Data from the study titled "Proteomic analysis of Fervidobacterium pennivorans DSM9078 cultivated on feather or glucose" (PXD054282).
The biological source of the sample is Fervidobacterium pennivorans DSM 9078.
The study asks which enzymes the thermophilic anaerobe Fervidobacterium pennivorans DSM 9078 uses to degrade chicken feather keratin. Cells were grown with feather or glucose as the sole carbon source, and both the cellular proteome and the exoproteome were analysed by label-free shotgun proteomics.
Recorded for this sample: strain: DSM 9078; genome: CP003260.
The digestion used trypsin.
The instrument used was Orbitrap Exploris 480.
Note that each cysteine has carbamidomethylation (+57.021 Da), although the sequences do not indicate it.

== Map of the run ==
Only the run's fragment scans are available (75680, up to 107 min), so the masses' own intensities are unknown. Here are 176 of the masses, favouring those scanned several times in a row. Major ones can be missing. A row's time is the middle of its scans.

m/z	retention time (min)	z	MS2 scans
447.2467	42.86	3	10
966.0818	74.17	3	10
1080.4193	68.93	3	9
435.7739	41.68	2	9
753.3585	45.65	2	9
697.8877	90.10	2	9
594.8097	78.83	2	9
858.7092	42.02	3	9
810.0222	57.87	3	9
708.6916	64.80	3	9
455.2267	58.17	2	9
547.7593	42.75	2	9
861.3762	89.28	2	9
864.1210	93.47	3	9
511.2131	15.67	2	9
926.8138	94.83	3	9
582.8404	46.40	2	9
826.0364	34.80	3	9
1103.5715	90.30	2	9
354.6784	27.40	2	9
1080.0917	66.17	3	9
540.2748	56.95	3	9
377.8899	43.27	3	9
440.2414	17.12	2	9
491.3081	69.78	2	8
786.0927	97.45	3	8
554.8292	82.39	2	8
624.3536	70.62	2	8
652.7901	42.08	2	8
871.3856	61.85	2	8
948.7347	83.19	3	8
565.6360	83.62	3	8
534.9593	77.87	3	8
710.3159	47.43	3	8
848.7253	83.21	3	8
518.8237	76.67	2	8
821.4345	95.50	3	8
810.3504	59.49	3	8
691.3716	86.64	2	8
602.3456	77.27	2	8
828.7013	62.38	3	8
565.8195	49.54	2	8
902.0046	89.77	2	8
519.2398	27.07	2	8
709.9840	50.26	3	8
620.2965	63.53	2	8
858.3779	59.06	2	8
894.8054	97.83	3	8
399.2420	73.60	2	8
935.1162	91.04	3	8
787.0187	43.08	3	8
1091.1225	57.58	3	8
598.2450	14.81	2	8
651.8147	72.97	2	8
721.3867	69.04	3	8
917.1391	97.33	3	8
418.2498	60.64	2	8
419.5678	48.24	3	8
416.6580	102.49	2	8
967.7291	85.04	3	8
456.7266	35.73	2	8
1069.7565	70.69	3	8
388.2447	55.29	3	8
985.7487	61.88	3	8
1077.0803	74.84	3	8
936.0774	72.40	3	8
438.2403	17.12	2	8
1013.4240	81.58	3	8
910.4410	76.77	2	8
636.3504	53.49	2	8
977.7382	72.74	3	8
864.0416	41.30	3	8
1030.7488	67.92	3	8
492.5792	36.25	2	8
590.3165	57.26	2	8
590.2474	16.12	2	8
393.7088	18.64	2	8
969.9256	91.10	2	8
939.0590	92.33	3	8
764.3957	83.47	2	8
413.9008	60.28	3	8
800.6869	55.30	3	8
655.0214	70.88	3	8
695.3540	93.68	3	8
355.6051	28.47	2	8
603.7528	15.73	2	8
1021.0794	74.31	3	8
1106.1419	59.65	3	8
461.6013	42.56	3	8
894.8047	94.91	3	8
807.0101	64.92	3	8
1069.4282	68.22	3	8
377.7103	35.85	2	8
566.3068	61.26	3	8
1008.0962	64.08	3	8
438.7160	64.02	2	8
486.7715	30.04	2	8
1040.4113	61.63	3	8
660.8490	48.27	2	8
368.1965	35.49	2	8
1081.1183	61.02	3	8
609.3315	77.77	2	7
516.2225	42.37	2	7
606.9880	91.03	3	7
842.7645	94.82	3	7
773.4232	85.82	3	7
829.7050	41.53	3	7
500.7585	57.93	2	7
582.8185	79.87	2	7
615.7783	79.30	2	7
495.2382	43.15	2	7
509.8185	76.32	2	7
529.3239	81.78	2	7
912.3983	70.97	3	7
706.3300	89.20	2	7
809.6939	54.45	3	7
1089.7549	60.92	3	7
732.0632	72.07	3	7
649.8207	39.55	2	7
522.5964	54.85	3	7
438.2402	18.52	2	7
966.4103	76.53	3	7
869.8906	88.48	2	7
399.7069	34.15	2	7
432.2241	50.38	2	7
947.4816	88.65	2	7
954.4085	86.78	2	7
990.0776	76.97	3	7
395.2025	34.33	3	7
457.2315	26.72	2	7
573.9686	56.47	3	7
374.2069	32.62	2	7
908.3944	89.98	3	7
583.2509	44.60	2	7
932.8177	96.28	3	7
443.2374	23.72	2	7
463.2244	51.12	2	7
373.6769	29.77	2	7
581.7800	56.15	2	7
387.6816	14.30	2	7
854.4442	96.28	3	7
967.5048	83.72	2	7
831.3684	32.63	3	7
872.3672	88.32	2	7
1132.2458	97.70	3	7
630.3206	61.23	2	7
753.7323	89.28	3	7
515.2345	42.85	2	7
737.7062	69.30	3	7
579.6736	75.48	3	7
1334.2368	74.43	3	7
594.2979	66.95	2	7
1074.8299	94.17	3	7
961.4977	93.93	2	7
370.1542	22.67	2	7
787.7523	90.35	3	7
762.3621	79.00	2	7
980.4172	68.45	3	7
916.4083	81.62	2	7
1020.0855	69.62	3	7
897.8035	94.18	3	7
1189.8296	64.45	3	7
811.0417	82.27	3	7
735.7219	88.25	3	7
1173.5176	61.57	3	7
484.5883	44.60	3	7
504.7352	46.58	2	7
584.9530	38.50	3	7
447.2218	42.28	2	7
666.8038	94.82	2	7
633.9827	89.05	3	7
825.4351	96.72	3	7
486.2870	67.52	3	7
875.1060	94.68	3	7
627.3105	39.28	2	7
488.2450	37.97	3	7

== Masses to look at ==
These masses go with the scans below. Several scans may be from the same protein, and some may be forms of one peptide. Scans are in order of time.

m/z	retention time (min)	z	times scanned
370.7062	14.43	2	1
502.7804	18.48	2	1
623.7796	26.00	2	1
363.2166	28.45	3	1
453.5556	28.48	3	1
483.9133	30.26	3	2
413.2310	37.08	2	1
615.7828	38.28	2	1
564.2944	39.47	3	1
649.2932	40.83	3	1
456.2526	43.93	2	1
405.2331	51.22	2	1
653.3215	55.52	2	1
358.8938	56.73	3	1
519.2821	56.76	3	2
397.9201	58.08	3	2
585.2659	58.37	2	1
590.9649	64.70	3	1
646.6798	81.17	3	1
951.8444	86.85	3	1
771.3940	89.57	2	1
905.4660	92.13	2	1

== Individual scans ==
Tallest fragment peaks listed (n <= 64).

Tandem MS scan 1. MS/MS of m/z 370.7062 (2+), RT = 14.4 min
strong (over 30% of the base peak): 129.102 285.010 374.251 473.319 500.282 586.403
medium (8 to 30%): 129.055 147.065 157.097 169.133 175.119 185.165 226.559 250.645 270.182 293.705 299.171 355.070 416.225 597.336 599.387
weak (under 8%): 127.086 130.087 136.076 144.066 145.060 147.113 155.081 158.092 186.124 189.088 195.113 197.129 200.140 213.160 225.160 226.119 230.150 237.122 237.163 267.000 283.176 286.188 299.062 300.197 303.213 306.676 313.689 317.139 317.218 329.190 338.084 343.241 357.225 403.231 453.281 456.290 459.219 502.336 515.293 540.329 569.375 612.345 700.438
Call: AGPVSPGR, likely
Protein: Type II secretory pathway, component PulF (Ferpe_1670, H9UDY5), if the peptide is right
Labelled peaks: 158.092 = y1-NH3+, 175.119 = y1+, 226.119 = b3+, 306.676 = y6++, 329.190 = y3+, 416.225 = y4+, 515.293 = y5+, 612.345 = y6+

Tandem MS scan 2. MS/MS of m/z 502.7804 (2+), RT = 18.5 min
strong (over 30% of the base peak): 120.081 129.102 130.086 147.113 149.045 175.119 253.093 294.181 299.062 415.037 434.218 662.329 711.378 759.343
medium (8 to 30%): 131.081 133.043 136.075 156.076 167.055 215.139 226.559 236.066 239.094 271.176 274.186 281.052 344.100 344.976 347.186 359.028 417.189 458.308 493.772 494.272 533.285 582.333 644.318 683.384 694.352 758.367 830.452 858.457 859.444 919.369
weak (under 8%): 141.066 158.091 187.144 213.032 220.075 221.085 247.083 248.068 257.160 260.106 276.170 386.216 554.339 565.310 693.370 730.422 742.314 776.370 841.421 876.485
Call: QTRPVEFK, confident
Protein: ATP synthase subunit alpha (atpA, H9UB87)
Labelled peaks: 120.081 = immonium F, 129.102 = y1-H2O+, 130.086 = y1-NH3+, 147.113 = y1+, 276.170 = y2-H2O+, 294.181 = y2+, 347.186 = b6-H2O++, 386.216 = b3+, 493.772 = prec-H2O++, 494.272 = prec-NH3++, 554.339 = a5+, 565.310 = b5-NH3+, 582.333 = b5+, 683.384 = a6+, 693.370 = b6-H2O+, 694.352 = b6-NH3+, 711.378 = b6+, 830.452 = a7+, 841.421 = b7-NH3+, 858.457 = b7+, 876.485 = y7+

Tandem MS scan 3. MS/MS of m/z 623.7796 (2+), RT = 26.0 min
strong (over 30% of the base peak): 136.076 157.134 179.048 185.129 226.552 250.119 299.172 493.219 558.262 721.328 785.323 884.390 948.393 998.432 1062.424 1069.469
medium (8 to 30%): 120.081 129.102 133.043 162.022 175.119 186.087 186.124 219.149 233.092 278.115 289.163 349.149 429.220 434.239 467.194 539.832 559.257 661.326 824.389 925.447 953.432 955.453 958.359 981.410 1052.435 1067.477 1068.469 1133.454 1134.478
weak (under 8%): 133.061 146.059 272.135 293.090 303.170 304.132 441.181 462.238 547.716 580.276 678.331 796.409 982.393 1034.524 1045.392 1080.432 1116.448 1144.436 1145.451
Call: IANYYEGM(+15.99)NR, confident
Protein: Type II secretory pathway, component PulF (Ferpe_1670, H9UDY5)
Labelled peaks: 136.076 = immonium Y, 157.134 = a2+, 175.119 = y1+, 185.129 = b2+, 272.135 = y2-NH3+, 289.163 = y2+, 299.172 = b3+, 349.149 = int. ANY, 429.220 = y4-CH4SO+, 434.239 = a4+, 441.181 = int. NYY, 462.238 = b4+, 493.219 = y4+, 558.262 = y5-CH4SO+, 721.328 = y6-CH4SO+, 785.323 = y6+, 884.390 = y7-CH4SO+, 948.393 = y7+, 998.432 = y8-CH4SO+, 1045.392 = y8-NH3+, 1062.424 = y8+, 1069.469 = y9-CH4SO+, 1116.448 = y9-NH3+, 1133.454 = y9+

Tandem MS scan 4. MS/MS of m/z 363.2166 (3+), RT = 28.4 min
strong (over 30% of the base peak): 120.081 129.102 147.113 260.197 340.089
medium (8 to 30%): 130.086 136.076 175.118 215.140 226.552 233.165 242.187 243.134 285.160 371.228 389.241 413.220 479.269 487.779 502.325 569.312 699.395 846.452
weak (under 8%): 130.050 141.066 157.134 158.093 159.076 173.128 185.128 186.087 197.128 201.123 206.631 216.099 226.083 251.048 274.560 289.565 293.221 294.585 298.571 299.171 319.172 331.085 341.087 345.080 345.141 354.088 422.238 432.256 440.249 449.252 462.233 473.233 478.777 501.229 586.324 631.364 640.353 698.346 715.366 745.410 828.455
Call: IKTNELELK, confident
Protein: DUF4416 family protein (Ferpe_1653, H9UDW8)
Labelled peaks: 129.102 = y1-H2O+, 130.086 = y1-NH3+, 147.113 = y1+, 242.187 = b2+, 260.197 = y2+, 345.141 = int. TNE, 371.228 = y3-H2O+, 389.241 = y3+, 440.249 = b4-NH3+, 473.233 = int. KTNE, 478.777 = y8-H2O++, 479.269 = y8-NH3++, 487.779 = y8++, 502.325 = y4+, 586.324 = b5+, 631.364 = y5+, 699.395 = b6+, 745.410 = y6+, 828.455 = b7+, 846.452 = y7+
Further peaks fit a co-eluting peptide: FLANAHIGSR (3+), giving 175.118 = y1+, 319.172 = y3+, 432.256 = y4+, 569.312 = y5+, 640.353 = y6+

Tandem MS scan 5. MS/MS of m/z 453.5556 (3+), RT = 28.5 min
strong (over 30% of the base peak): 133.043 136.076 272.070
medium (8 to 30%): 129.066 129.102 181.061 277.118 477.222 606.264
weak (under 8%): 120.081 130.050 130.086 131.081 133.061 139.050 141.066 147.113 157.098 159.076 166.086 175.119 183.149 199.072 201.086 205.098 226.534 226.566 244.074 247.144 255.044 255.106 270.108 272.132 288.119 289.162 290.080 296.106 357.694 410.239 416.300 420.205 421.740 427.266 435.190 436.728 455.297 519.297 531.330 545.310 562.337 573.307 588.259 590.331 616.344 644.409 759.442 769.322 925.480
Call: KIANYYEGMNR, confident
Protein: Type II secretory pathway, component PulF (Ferpe_1670, H9UDY5)
Labelled peaks: 136.076 = immonium Y, 175.119 = y1+, 272.132 = y2-NH3+, 289.162 = y2+, 410.239 = b4-NH3+, 420.205 = y3+, 427.266 = b4+, 477.222 = y4+, 562.337 = a5+, 573.307 = b5-NH3+, 588.259 = y5-H2O+, 590.331 = b5+, 606.264 = y5+, 769.322 = y6+

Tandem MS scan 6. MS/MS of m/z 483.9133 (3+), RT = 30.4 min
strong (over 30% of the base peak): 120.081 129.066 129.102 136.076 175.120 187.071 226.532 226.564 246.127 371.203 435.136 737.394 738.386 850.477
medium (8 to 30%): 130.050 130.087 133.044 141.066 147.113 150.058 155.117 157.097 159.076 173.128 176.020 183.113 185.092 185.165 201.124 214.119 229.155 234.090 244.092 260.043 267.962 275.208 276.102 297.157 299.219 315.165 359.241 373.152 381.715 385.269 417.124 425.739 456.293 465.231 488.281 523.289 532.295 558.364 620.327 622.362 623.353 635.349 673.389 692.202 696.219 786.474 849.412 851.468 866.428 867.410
Call: AGEEGGVLDVTM(+15.99)KK, confident
Protein: Type II secretory pathway, component PulF (Ferpe_1670, H9UDY5)
Labelled peaks: 129.066 = b2+, 129.102 = y1-H2O+, 130.087 = y1-NH3+, 147.113 = y1+, 275.208 = y2+, 425.739 = y7++, 523.289 = y4+, 532.295 = y10++, 558.364 = y5-CH4SO+, 622.362 = y5+, 673.389 = y6-CH4SO+, 737.394 = y6+, 786.474 = y7-CH4SO+, 850.477 = y7+

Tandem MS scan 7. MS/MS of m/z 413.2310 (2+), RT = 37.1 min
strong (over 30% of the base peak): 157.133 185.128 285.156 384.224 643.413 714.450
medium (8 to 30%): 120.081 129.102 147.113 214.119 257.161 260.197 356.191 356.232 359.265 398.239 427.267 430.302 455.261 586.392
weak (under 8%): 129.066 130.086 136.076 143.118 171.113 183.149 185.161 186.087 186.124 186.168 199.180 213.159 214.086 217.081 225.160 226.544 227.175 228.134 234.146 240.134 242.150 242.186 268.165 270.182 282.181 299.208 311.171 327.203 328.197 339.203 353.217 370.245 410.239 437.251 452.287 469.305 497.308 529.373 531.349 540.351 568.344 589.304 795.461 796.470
Call: FM(+15.99)AIISK, possible
Protein: Type II secretory pathway, component PulF (Ferpe_1670, H9UDY5), if the peptide is right
Labelled peaks: 120.081 = immonium F, 129.102 = y1-H2O+, 130.086 = y1-NH3+, 147.113 = y1+, 234.146 = y2+, 531.349 = y5+

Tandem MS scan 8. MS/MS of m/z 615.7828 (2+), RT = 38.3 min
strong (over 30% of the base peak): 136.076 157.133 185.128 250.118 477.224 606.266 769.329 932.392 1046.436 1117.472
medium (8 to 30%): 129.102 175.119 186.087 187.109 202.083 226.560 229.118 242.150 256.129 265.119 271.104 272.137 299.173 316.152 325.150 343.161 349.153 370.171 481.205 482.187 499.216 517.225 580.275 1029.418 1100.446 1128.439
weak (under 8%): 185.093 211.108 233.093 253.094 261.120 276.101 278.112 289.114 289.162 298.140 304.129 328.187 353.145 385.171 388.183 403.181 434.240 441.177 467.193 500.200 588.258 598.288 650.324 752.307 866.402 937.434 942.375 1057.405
Relative to scan 3, the neutral mass is about 15.99 Da lighter. The peaks in common include scan 3's b2+, b3+, y1+ and y2+. Shifted by that mass: that scan's y4+ to 477.224, y6+ to 769.329, y7+ to 932.392, y8+ to 1046.436, y9+ to 1117.472.
Call: IANYYEGMNR, confident
Protein: Type II secretory pathway, component PulF (Ferpe_1670, H9UDY5)
Labelled peaks: 136.076 = immonium Y, 157.133 = a2+, 175.119 = y1+, 185.128 = b2+, 186.087 = int. AN, 250.118 = int. NY-CO, 272.137 = y2-NH3+, 278.112 = int. NY, 289.162 = y2+, 299.173 = b3+, 349.153 = int. ANY, 385.171 = y6++, 441.177 = int. NYY, 477.224 = y4+, 588.258 = y5-H2O+, 606.266 = y5+, 752.307 = y6-NH3+, 769.329 = y6+, 932.392 = y7+, 1029.418 = y8-NH3+, 1046.436 = y8+, 1100.446 = y9-NH3+, 1117.472 = y9+

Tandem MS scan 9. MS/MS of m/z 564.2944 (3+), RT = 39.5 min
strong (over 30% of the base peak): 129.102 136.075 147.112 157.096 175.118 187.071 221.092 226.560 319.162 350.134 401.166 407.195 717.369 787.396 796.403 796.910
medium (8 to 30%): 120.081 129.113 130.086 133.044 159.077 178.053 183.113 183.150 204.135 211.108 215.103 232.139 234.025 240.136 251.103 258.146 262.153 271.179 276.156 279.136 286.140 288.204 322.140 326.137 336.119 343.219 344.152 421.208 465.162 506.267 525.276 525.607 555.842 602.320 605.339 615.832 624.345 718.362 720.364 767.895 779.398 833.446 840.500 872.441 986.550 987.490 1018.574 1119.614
Call: VGTGEQTGKLDVVMEK, confident
Protein: Type II secretory pathway, component PulF (Ferpe_1670, H9UDY5)
Labelled peaks: 129.102 = a2+, 130.086 = y1-NH3+, 147.112 = y1+, 157.096 = b2+, 240.136 = b3-H2O+, 258.146 = b3+, 276.156 = y2+, 407.195 = y3+, 421.208 = b9-NH3++, 506.267 = y4+, 605.339 = y5+, 615.832 = y11-NH3++, 624.345 = y11++, 717.369 = y13++, 720.364 = y6+, 767.895 = y14++, 787.396 = y15-H2O++, 796.403 = y15++, 796.910 = y15++ isotope, 833.446 = y7+, 1018.574 = y9+, 1119.614 = y10+

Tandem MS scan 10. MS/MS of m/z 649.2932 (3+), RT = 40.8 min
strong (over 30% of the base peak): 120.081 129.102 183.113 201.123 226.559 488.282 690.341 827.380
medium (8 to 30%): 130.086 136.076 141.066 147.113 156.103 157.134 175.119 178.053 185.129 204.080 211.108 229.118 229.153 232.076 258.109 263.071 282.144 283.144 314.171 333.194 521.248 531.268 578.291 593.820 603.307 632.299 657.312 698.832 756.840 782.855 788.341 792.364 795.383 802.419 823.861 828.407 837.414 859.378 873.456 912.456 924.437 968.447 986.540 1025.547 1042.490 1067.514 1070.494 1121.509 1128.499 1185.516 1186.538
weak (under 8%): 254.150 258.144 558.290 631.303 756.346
Call: EVAADM(+15.99)KGGM(+15.99)SFSDALER, confident
Protein: Type II secretory pathway, component PulF (Ferpe_1670, H9UDY5)
Labelled peaks: 120.081 = immonium F, 175.119 = y1+, 201.123 = a2+, 211.108 = b2-H2O+, 229.118 = b2+, 258.109 = int. AAD, 282.144 = b3-H2O+, 314.171 = int. ALE, 488.282 = y4+, 603.307 = y5+, 657.312 = y12++, 690.341 = y6+, 756.346 = y14-CH4SO++, 788.341 = y14++, 823.861 = y15++, 827.380 = y16-CH4SO++, 837.414 = y7+, 859.378 = y16++, 924.437 = y8+, 1128.499 = y10+, 1185.516 = y11+

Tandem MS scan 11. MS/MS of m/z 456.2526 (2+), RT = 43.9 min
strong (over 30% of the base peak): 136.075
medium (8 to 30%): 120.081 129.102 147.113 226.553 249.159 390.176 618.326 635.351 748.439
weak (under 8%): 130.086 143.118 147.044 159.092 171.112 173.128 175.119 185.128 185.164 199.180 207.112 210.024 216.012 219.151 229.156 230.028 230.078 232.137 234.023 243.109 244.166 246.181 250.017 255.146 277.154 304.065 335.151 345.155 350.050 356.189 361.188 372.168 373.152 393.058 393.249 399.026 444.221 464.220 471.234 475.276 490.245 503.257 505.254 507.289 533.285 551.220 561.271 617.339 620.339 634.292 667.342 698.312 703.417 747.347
Call: YLQNFVK, probable
Protein: DUF4416 family protein (Ferpe_1653, H9UDW8)
Labelled peaks: 120.081 = immonium F, 129.102 = y1-H2O+, 130.086 = y1-NH3+, 136.075 = immonium Y, 147.113 = y1+, 229.156 = y2-NH3+, 243.109 = int. QN, 246.181 = y2+, 249.159 = a2+, 277.154 = b2+, 361.188 = int. NFV, 390.176 = int. QNF, 393.249 = y3+, 503.257 = int. LQNF, 507.289 = y4+, 618.326 = y5-NH3+, 635.351 = y5+, 748.439 = y6+

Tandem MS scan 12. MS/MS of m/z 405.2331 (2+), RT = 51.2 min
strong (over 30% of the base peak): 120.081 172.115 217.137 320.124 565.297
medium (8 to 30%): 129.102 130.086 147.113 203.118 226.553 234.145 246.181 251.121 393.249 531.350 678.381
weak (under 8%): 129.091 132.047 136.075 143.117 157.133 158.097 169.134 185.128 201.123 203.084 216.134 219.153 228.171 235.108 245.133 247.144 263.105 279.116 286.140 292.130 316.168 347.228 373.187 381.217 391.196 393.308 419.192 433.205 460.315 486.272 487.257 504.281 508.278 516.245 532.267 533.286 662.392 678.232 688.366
Call: FMAIISK, confident
Protein: Type II secretory pathway, component PulF (Ferpe_1670, H9UDY5)
Labelled peaks: 120.081 = immonium F, 129.102 = y1-H2O+, 130.086 = y1-NH3+, 147.113 = y1+, 216.134 = y2-H2O+, 234.145 = y2+, 251.121 = a2+, 279.116 = b2+, 316.168 = int. MAI, 347.228 = y3+, 460.315 = y4+, 531.350 = y5+, 662.392 = y6+
Further peaks fit a co-eluting peptide: MIGDFVK (2+), giving 245.133 = b2+, 246.181 = y2+, 393.249 = y3+, 508.278 = y4+, 565.297 = y5+, 678.381 = y6+

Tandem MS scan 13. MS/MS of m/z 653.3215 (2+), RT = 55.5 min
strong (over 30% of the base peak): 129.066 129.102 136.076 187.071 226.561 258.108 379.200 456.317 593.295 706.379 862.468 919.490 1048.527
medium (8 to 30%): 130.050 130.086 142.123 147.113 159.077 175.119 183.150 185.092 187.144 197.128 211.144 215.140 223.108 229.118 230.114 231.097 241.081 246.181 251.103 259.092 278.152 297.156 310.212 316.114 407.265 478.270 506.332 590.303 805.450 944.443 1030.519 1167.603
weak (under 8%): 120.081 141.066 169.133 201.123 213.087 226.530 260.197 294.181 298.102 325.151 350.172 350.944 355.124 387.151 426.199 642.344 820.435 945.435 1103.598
Against scan 6, the neutral mass is about 144.09 Da lighter. The peaks in common include scan 6's b2+ and y1+. Moved by the same mass: scan 6's y4+ to 379.200 (y3+ here), y5+ to 478.270 (y4+ here), y6+ to 593.295 (y5+ here), y7+ to 706.379 (y6+ here).
Call: AGEEGGVLDVTMK, confident
Protein: Type II secretory pathway, component PulF (Ferpe_1670, H9UDY5)
Labelled peaks: 129.066 = b2+, 129.102 = y1-H2O+, 130.086 = y1-NH3+, 147.113 = y1+, 159.077 = int. GE-CO, 187.071 = int. GE, 201.123 = int. VT, 229.118 = int. LD, 230.114 = a3+, 231.097 = int. EE-CO, 241.081 = int. EE-H2O, 258.108 = b3+, 259.092 = int. EE, 278.152 = y2+, 298.102 = int. GEE-H2O, 316.114 = int. GEE, 379.200 = y3+, 387.151 = b4+, 478.270 = y4+, 593.295 = y5+, 706.379 = y6+, 805.450 = y7+, 862.468 = y8+, 919.490 = y9+, 1030.519 = y10-H2O+, 1048.527 = y10+

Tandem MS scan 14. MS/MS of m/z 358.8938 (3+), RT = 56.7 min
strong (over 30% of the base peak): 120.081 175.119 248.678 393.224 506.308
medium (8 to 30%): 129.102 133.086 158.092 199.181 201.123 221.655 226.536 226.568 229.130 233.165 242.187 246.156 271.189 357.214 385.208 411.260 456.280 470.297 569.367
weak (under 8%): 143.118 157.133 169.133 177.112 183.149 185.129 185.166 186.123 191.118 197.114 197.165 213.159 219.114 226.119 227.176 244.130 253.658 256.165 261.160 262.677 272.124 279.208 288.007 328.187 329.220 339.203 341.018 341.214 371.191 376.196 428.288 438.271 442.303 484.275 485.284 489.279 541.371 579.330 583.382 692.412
Call: LKDIVLFAR, confident
Protein: Type II secretory pathway, component PulF (Ferpe_1670, H9UDY5)
Labelled peaks: 120.081 = immonium F, 158.092 = y1-NH3+, 175.119 = y1+, 185.166 = int. IV-CO, 191.118 = int. FA-CO, 197.114 = y3++, 213.159 = int. IV, 219.114 = int. FA, 229.130 = y2-NH3+, 233.165 = int. LF-CO, 242.187 = b2+, 244.130 = int. KD, 246.156 = y2+, 253.658 = y4++, 261.160 = int. LF, 328.187 = int. DIV, 329.220 = a3+, 339.203 = b3-H2O+, 357.214 = b3+, 376.196 = y3-NH3+, 393.224 = y3+, 442.303 = a4+, 456.280 = int. KDIV, 470.297 = b4+, 489.279 = y4-NH3+, 506.308 = y4+, 541.371 = a5+, 569.367 = b5+

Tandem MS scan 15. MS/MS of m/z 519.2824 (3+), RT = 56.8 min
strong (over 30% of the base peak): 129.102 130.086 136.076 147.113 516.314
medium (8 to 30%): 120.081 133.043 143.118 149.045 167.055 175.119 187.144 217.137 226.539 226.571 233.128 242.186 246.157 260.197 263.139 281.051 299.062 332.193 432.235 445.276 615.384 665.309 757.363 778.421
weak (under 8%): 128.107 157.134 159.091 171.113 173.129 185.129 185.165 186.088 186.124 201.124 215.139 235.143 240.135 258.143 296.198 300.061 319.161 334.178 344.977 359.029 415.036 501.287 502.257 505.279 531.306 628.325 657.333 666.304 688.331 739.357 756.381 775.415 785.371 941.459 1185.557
Call: GKGVYCIYVAIGQK, confident
Protein: ATP synthase subunit alpha (atpA, H9UB87)
Labelled peaks: 129.102 = y1-H2O+, 130.086 = y1-NH3+, 133.043 = immonium C(cam), 136.076 = immonium Y, 147.113 = y1+, 186.124 = b2+, 258.143 = y2-NH3+, 332.193 = y3+, 334.178 = int. YVA, 445.276 = y4+, 505.279 = b5+, 516.314 = y5+, 615.384 = y6+, 665.309 = b6+, 778.421 = prec++, 941.459 = b8+

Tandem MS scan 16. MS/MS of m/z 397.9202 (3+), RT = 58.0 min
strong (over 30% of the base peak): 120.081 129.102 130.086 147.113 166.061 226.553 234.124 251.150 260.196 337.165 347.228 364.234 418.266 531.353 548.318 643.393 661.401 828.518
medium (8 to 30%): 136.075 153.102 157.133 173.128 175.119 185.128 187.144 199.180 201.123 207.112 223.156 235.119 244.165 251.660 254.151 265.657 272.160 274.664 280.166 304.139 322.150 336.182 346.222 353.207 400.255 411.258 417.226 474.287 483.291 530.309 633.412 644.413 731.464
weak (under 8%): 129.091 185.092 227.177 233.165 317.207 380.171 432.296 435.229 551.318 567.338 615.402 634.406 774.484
Call: LIHPSLLASIK, confident
Protein: DUF4416 family protein (Ferpe_1653, H9UDW8)
Labelled peaks: 129.102 = y1-H2O+, 130.086 = y1-NH3+, 147.113 = y1+, 157.133 = int. LA-CO, 185.092 = int. PS, 185.128 = int. LA, 199.180 = a2+, 201.123 = y4-NH3++, 223.156 = int. IH-CO, 227.177 = b2+, 235.119 = int. HP, 251.150 = int. IH, 254.151 = int. LAS-H2O, 260.196 = y2+, 265.657 = b5-H2O++, 272.160 = int. LAS, 274.664 = b5++, 304.139 = int. HPS-H2O, 322.150 = int. HPS, 346.222 = b3-H2O+, 347.228 = y3+, 364.234 = b3+, 400.255 = y4-H2O+, 411.258 = int. PSLL, 418.266 = y4+, 474.287 = y9-H2O++, 483.291 = y9++, 530.309 = b5-H2O+, 531.353 = y5+, 548.318 = b5+, 633.412 = a6+, 643.393 = b6-H2O+, 661.401 = b6+, 731.464 = y7+, 774.484 = b7+, 828.518 = y8+

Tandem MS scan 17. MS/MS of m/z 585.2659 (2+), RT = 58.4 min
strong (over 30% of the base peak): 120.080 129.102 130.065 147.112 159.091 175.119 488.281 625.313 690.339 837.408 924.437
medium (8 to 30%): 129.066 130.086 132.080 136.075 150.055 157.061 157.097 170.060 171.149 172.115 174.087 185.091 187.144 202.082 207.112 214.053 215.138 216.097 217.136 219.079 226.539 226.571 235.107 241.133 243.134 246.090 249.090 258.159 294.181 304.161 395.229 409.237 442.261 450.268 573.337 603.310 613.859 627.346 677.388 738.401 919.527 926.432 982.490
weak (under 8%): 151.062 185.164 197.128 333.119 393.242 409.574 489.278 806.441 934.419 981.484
Relative to scan 10, this peptide measures about 776.34 Da lighter. The peaks in common include that scan's y1+, y4+, y5+, y6+, y7+ and y8+.
Call: GGMSFSDALER, confident
Protein: Type II secretory pathway, component PulF (Ferpe_1670, H9UDY5)
Labelled peaks: 120.080 = immonium F, 175.119 = y1+, 246.090 = b3+, 304.161 = y2+, 333.119 = b4+, 488.281 = y4+, 603.310 = y5+, 690.339 = y6+, 837.408 = y7+, 924.437 = y8+

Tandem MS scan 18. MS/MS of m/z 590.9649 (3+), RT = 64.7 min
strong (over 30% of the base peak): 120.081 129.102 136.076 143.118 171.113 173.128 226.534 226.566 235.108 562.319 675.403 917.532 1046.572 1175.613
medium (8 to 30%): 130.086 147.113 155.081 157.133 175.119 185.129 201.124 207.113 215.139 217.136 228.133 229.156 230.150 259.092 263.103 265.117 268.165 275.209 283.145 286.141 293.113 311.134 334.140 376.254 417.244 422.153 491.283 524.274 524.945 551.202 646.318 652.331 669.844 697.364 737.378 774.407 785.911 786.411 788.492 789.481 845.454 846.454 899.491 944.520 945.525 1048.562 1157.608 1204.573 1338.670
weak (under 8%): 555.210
Call: VADFYEEEILADTKK, confident
Protein: Type II secretory pathway, component PulF (Ferpe_1670, H9UDY5)
Labelled peaks: 120.081 = immonium F, 129.102 = y1-H2O+, 130.086 = y1-NH3+, 136.076 = immonium Y, 143.118 = a2+, 147.113 = y1+, 157.133 = int. LA-CO, 171.113 = b2+, 185.129 = int. LA, 230.150 = int. TK, 235.108 = int. DF-CO, 259.092 = int. EE, 263.103 = int. DF, 265.117 = int. YE-CO, 275.209 = y2+, 286.141 = b3+, 293.113 = int. YE, 334.140 = int. ADF, 376.254 = y3+, 422.153 = int. YEE, 491.283 = y4+, 551.202 = int. YEEE, 555.210 = int. DFYE, 562.319 = y5+, 669.844 = y11++, 675.403 = y6+, 788.492 = y7+, 917.532 = y8+, 1046.572 = y9+, 1157.608 = y10-H2O+, 1175.613 = y10+, 1338.670 = y11+

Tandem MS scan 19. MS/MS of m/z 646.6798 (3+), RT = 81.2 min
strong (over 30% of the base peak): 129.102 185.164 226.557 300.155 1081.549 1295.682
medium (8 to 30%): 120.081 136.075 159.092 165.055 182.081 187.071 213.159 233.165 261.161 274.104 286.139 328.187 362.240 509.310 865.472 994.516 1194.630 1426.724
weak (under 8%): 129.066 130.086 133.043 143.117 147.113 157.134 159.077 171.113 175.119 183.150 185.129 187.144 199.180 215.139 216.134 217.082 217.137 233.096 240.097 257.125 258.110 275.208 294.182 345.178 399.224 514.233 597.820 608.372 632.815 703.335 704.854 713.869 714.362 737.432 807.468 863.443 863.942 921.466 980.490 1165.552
Call: LVDAIMTLSEQEVFSKK, confident
Protein: Type II secretory pathway, component PulF (Ferpe_1670, H9UDY5)
Labelled peaks: 120.081 = immonium F, 129.102 = y1-H2O+, 130.086 = y1-NH3+, 147.113 = y1+, 157.134 = int. AI-CO, 159.077 = int. DA-CO, 185.129 = int. AI, 185.164 = a2+, 187.071 = int. DA, 187.144 = int. TL-CO, 213.159 = b2+, 215.139 = int. TL, 216.134 = int. SK, 217.082 = int. SE, 233.096 = int. MT, 240.097 = int. EQ-H2O, 258.110 = int. EQ, 275.208 = y2+, 286.139 = int. VDA, 300.155 = int. DAI, 328.187 = b3+, 362.240 = y3+, 399.224 = b4+, 509.310 = y4+, 597.820 = y10++, 608.372 = y5+, 704.854 = y12-H2O++, 713.869 = y12++, 737.432 = y6+, 863.443 = y15++, 863.942 = y15++ isotope, 865.472 = y7+, 994.516 = y8+, 1081.549 = y9+, 1194.630 = y10+, 1295.682 = y11+, 1426.724 = y12+

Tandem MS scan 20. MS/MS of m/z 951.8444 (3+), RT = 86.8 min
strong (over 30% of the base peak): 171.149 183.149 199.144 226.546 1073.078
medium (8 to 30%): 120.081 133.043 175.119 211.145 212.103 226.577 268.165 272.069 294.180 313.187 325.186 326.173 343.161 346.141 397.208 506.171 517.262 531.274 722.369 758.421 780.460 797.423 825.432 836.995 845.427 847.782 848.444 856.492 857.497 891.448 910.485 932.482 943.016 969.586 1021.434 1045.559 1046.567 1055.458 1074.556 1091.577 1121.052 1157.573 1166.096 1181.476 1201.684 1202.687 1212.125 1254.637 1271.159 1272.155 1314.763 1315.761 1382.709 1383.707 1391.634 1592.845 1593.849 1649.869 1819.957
Call: VVNPLGEPLDGLGPIQYSQTRPVEFK, probable
Protein: ATP synthase subunit alpha (atpA, H9UB87)
Labelled peaks: 120.081 = immonium F, 171.149 = a2+, 199.144 = b2+, 268.165 = int. PLG, 294.180 = y2+, 313.187 = b3+, 325.186 = int. NPL, 326.173 = int. PLD, 343.161 = int. DGLG, 397.208 = int. PLGE, 758.421 = y6-NH3+, 825.432 = y14++, 847.782 = y23+++, 910.485 = y16++, 1073.078 = y19++, 1074.556 = b11-NH3+, 1091.577 = b11+, 1157.573 = y21-NH3++, 1166.096 = y21++, 1254.637 = y10+, 1271.159 = y23++, 1272.155 = b24-NH3++, 1382.709 = y11+, 1383.707 = y11+ isotope, 1592.845 = y13+, 1593.849 = y13+ isotope, 1649.869 = y14+, 1819.957 = y16+

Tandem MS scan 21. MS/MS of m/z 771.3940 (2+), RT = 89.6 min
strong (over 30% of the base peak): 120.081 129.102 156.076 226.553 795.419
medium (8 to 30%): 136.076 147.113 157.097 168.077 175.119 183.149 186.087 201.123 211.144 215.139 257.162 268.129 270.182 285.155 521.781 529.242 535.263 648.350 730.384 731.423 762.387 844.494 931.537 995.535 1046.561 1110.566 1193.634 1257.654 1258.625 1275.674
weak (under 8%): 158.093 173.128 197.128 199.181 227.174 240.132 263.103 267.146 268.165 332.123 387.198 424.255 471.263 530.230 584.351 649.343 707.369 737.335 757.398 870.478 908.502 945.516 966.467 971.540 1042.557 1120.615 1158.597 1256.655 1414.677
Call: QGVFDSIFINM(+15.99)VR, confident
Protein: Type II secretory pathway, component PulF (Ferpe_1670, H9UDY5)
Labelled peaks: 120.081 = immonium F, 158.093 = a2+, 168.077 = b2-H2O+, 175.119 = y1+, 186.087 = b2+, 257.162 = a3+, 267.146 = b3-H2O+, 268.129 = b3-NH3+, 285.155 = b3+, 529.242 = b5-H2O+, 530.230 = b5-NH3+, 535.263 = y4+, 584.351 = y5-CH4SO+, 648.350 = y5+, 707.369 = y12++, 731.423 = y6-CH4SO+, 762.387 = prec-H2O++, 795.419 = y6+, 908.502 = y7+, 931.537 = y8-CH4SO+, 995.535 = y8+, 1046.561 = y9-CH4SO+, 1110.566 = y9+, 1193.634 = y10-CH4SO+

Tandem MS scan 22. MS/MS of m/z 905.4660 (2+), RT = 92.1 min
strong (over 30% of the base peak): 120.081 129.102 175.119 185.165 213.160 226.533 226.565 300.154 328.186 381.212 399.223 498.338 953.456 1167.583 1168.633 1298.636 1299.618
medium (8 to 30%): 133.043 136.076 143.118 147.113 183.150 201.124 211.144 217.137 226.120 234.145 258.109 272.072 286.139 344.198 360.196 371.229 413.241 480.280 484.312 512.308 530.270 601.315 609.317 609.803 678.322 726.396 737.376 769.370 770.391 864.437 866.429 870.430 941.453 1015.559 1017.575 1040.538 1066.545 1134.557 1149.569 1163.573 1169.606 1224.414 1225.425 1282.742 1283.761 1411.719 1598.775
Against scan 19, the neutral mass is about 128.10 Da lighter. Shared peaks include scan 19's b2+, b3+, b4+ and y1+. Shifted by that mass: scan 19's y3+ to 234.145 (y2+ here), y4+ to 381.212 (y3+ here), y5+ to 480.280 (y4+ here), y6+ to 609.317 (y5+ here), y7+ to 737.376 (y6+ here).
Call: LVDAIMTLSEQEVFSK, confident
Protein: Type II secretory pathway, component PulF (Ferpe_1670, H9UDY5)
Labelled peaks: 120.081 = immonium F, 129.102 = y1-H2O+, 147.113 = y1+, 185.165 = a2+, 201.124 = int. LS, 213.160 = b2+, 234.145 = y2+, 258.109 = int. EQ, 286.139 = int. VDA, 300.154 = int. DAI, 328.186 = b3+, 371.229 = a4+, 381.212 = y3+, 399.223 = b4+, 480.280 = y4+, 484.312 = a5+, 512.308 = b5+, 609.317 = y5+, 726.396 = b7-H2O+, 737.376 = y6+, 866.429 = y7+, 953.456 = y8+, 1066.545 = y9+, 1149.569 = y10-H2O+, 1167.583 = y10+, 1298.636 = y11+, 1411.719 = y12+

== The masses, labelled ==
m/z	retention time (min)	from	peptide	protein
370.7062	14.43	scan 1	AGPVSPGR (uncertain)	Type II secretory pathway, component PulF (H9UDY5), if the peptide is right
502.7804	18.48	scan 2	QTRPVEFK	atpA
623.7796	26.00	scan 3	IANYYEGM(+15.99)NR	Type II secretory pathway, component PulF (H9UDY5)
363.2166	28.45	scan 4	IKTNELELK	DUF4416 family protein (H9UDW8)
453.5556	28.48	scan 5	KIANYYEGMNR	Type II secretory pathway, component PulF (H9UDY5)
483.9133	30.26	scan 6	AGEEGGVLDVTM(+15.99)KK	Type II secretory pathway, component PulF (H9UDY5)
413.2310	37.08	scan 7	FM(+15.99)AIISK (uncertain)	Type II secretory pathway, component PulF (H9UDY5), if the peptide is right
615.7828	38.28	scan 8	IANYYEGMNR	Type II secretory pathway, component PulF (H9UDY5)
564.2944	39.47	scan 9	VGTGEQTGKLDVVMEK	Type II secretory pathway, component PulF (H9UDY5)
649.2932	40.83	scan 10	EVAADM(+15.99)KGGM(+15.99)SFSDALER	Type II secretory pathway, component PulF (H9UDY5)
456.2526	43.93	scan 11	YLQNFVK	DUF4416 family protein (H9UDW8)
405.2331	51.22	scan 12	FMAIISK	Type II secretory pathway, component PulF (H9UDY5)
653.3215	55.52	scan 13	AGEEGGVLDVTMK	Type II secretory pathway, component PulF (H9UDY5)
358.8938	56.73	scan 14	LKDIVLFAR	Type II secretory pathway, component PulF (H9UDY5)
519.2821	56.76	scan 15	GKGVYCIYVAIGQK	atpA
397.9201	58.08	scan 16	LIHPSLLASIK	DUF4416 family protein (H9UDW8)
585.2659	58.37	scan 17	GGMSFSDALER	Type II secretory pathway, component PulF (H9UDY5)
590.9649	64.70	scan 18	VADFYEEEILADTKK	Type II secretory pathway, component PulF (H9UDY5)
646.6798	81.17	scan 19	LVDAIMTLSEQEVFSKK	Type II secretory pathway, component PulF (H9UDY5)
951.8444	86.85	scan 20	VVNPLGEPLDGLGPIQYSQTRPVEFK	atpA
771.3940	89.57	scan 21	QGVFDSIFINM(+15.99)VR	Type II secretory pathway, component PulF (H9UDY5)
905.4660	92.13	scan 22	LVDAIMTLSEQEVFSK	Type II secretory pathway, component PulF (H9UDY5)

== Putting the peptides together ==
- Scans 2, 15 and 20: 3 peptides of ATP synthase subunit alpha (atpA, H9UB87). These scans cover residues 108-133 and 189-202 of its 507 residues.
- Scans 3, 5, 6, 8, 9, 10, 12, 13, 14, 17, 18, 19, 21 and 22: 13 peptides of Type II secretory pathway, component PulF (Ferpe_1670, H9UDY5). These scans cover residues 75-83, 95-111, 118-172, 312-318 and 347-377 of its 414 residues. Scans 1 and 7 may belong here too.
- Scans 4, 11 and 16: 3 peptides of DUF4416 family protein (Ferpe_1653, H9UDW8). These scans cover residues 73-92 and 177-183 of its 189 residues.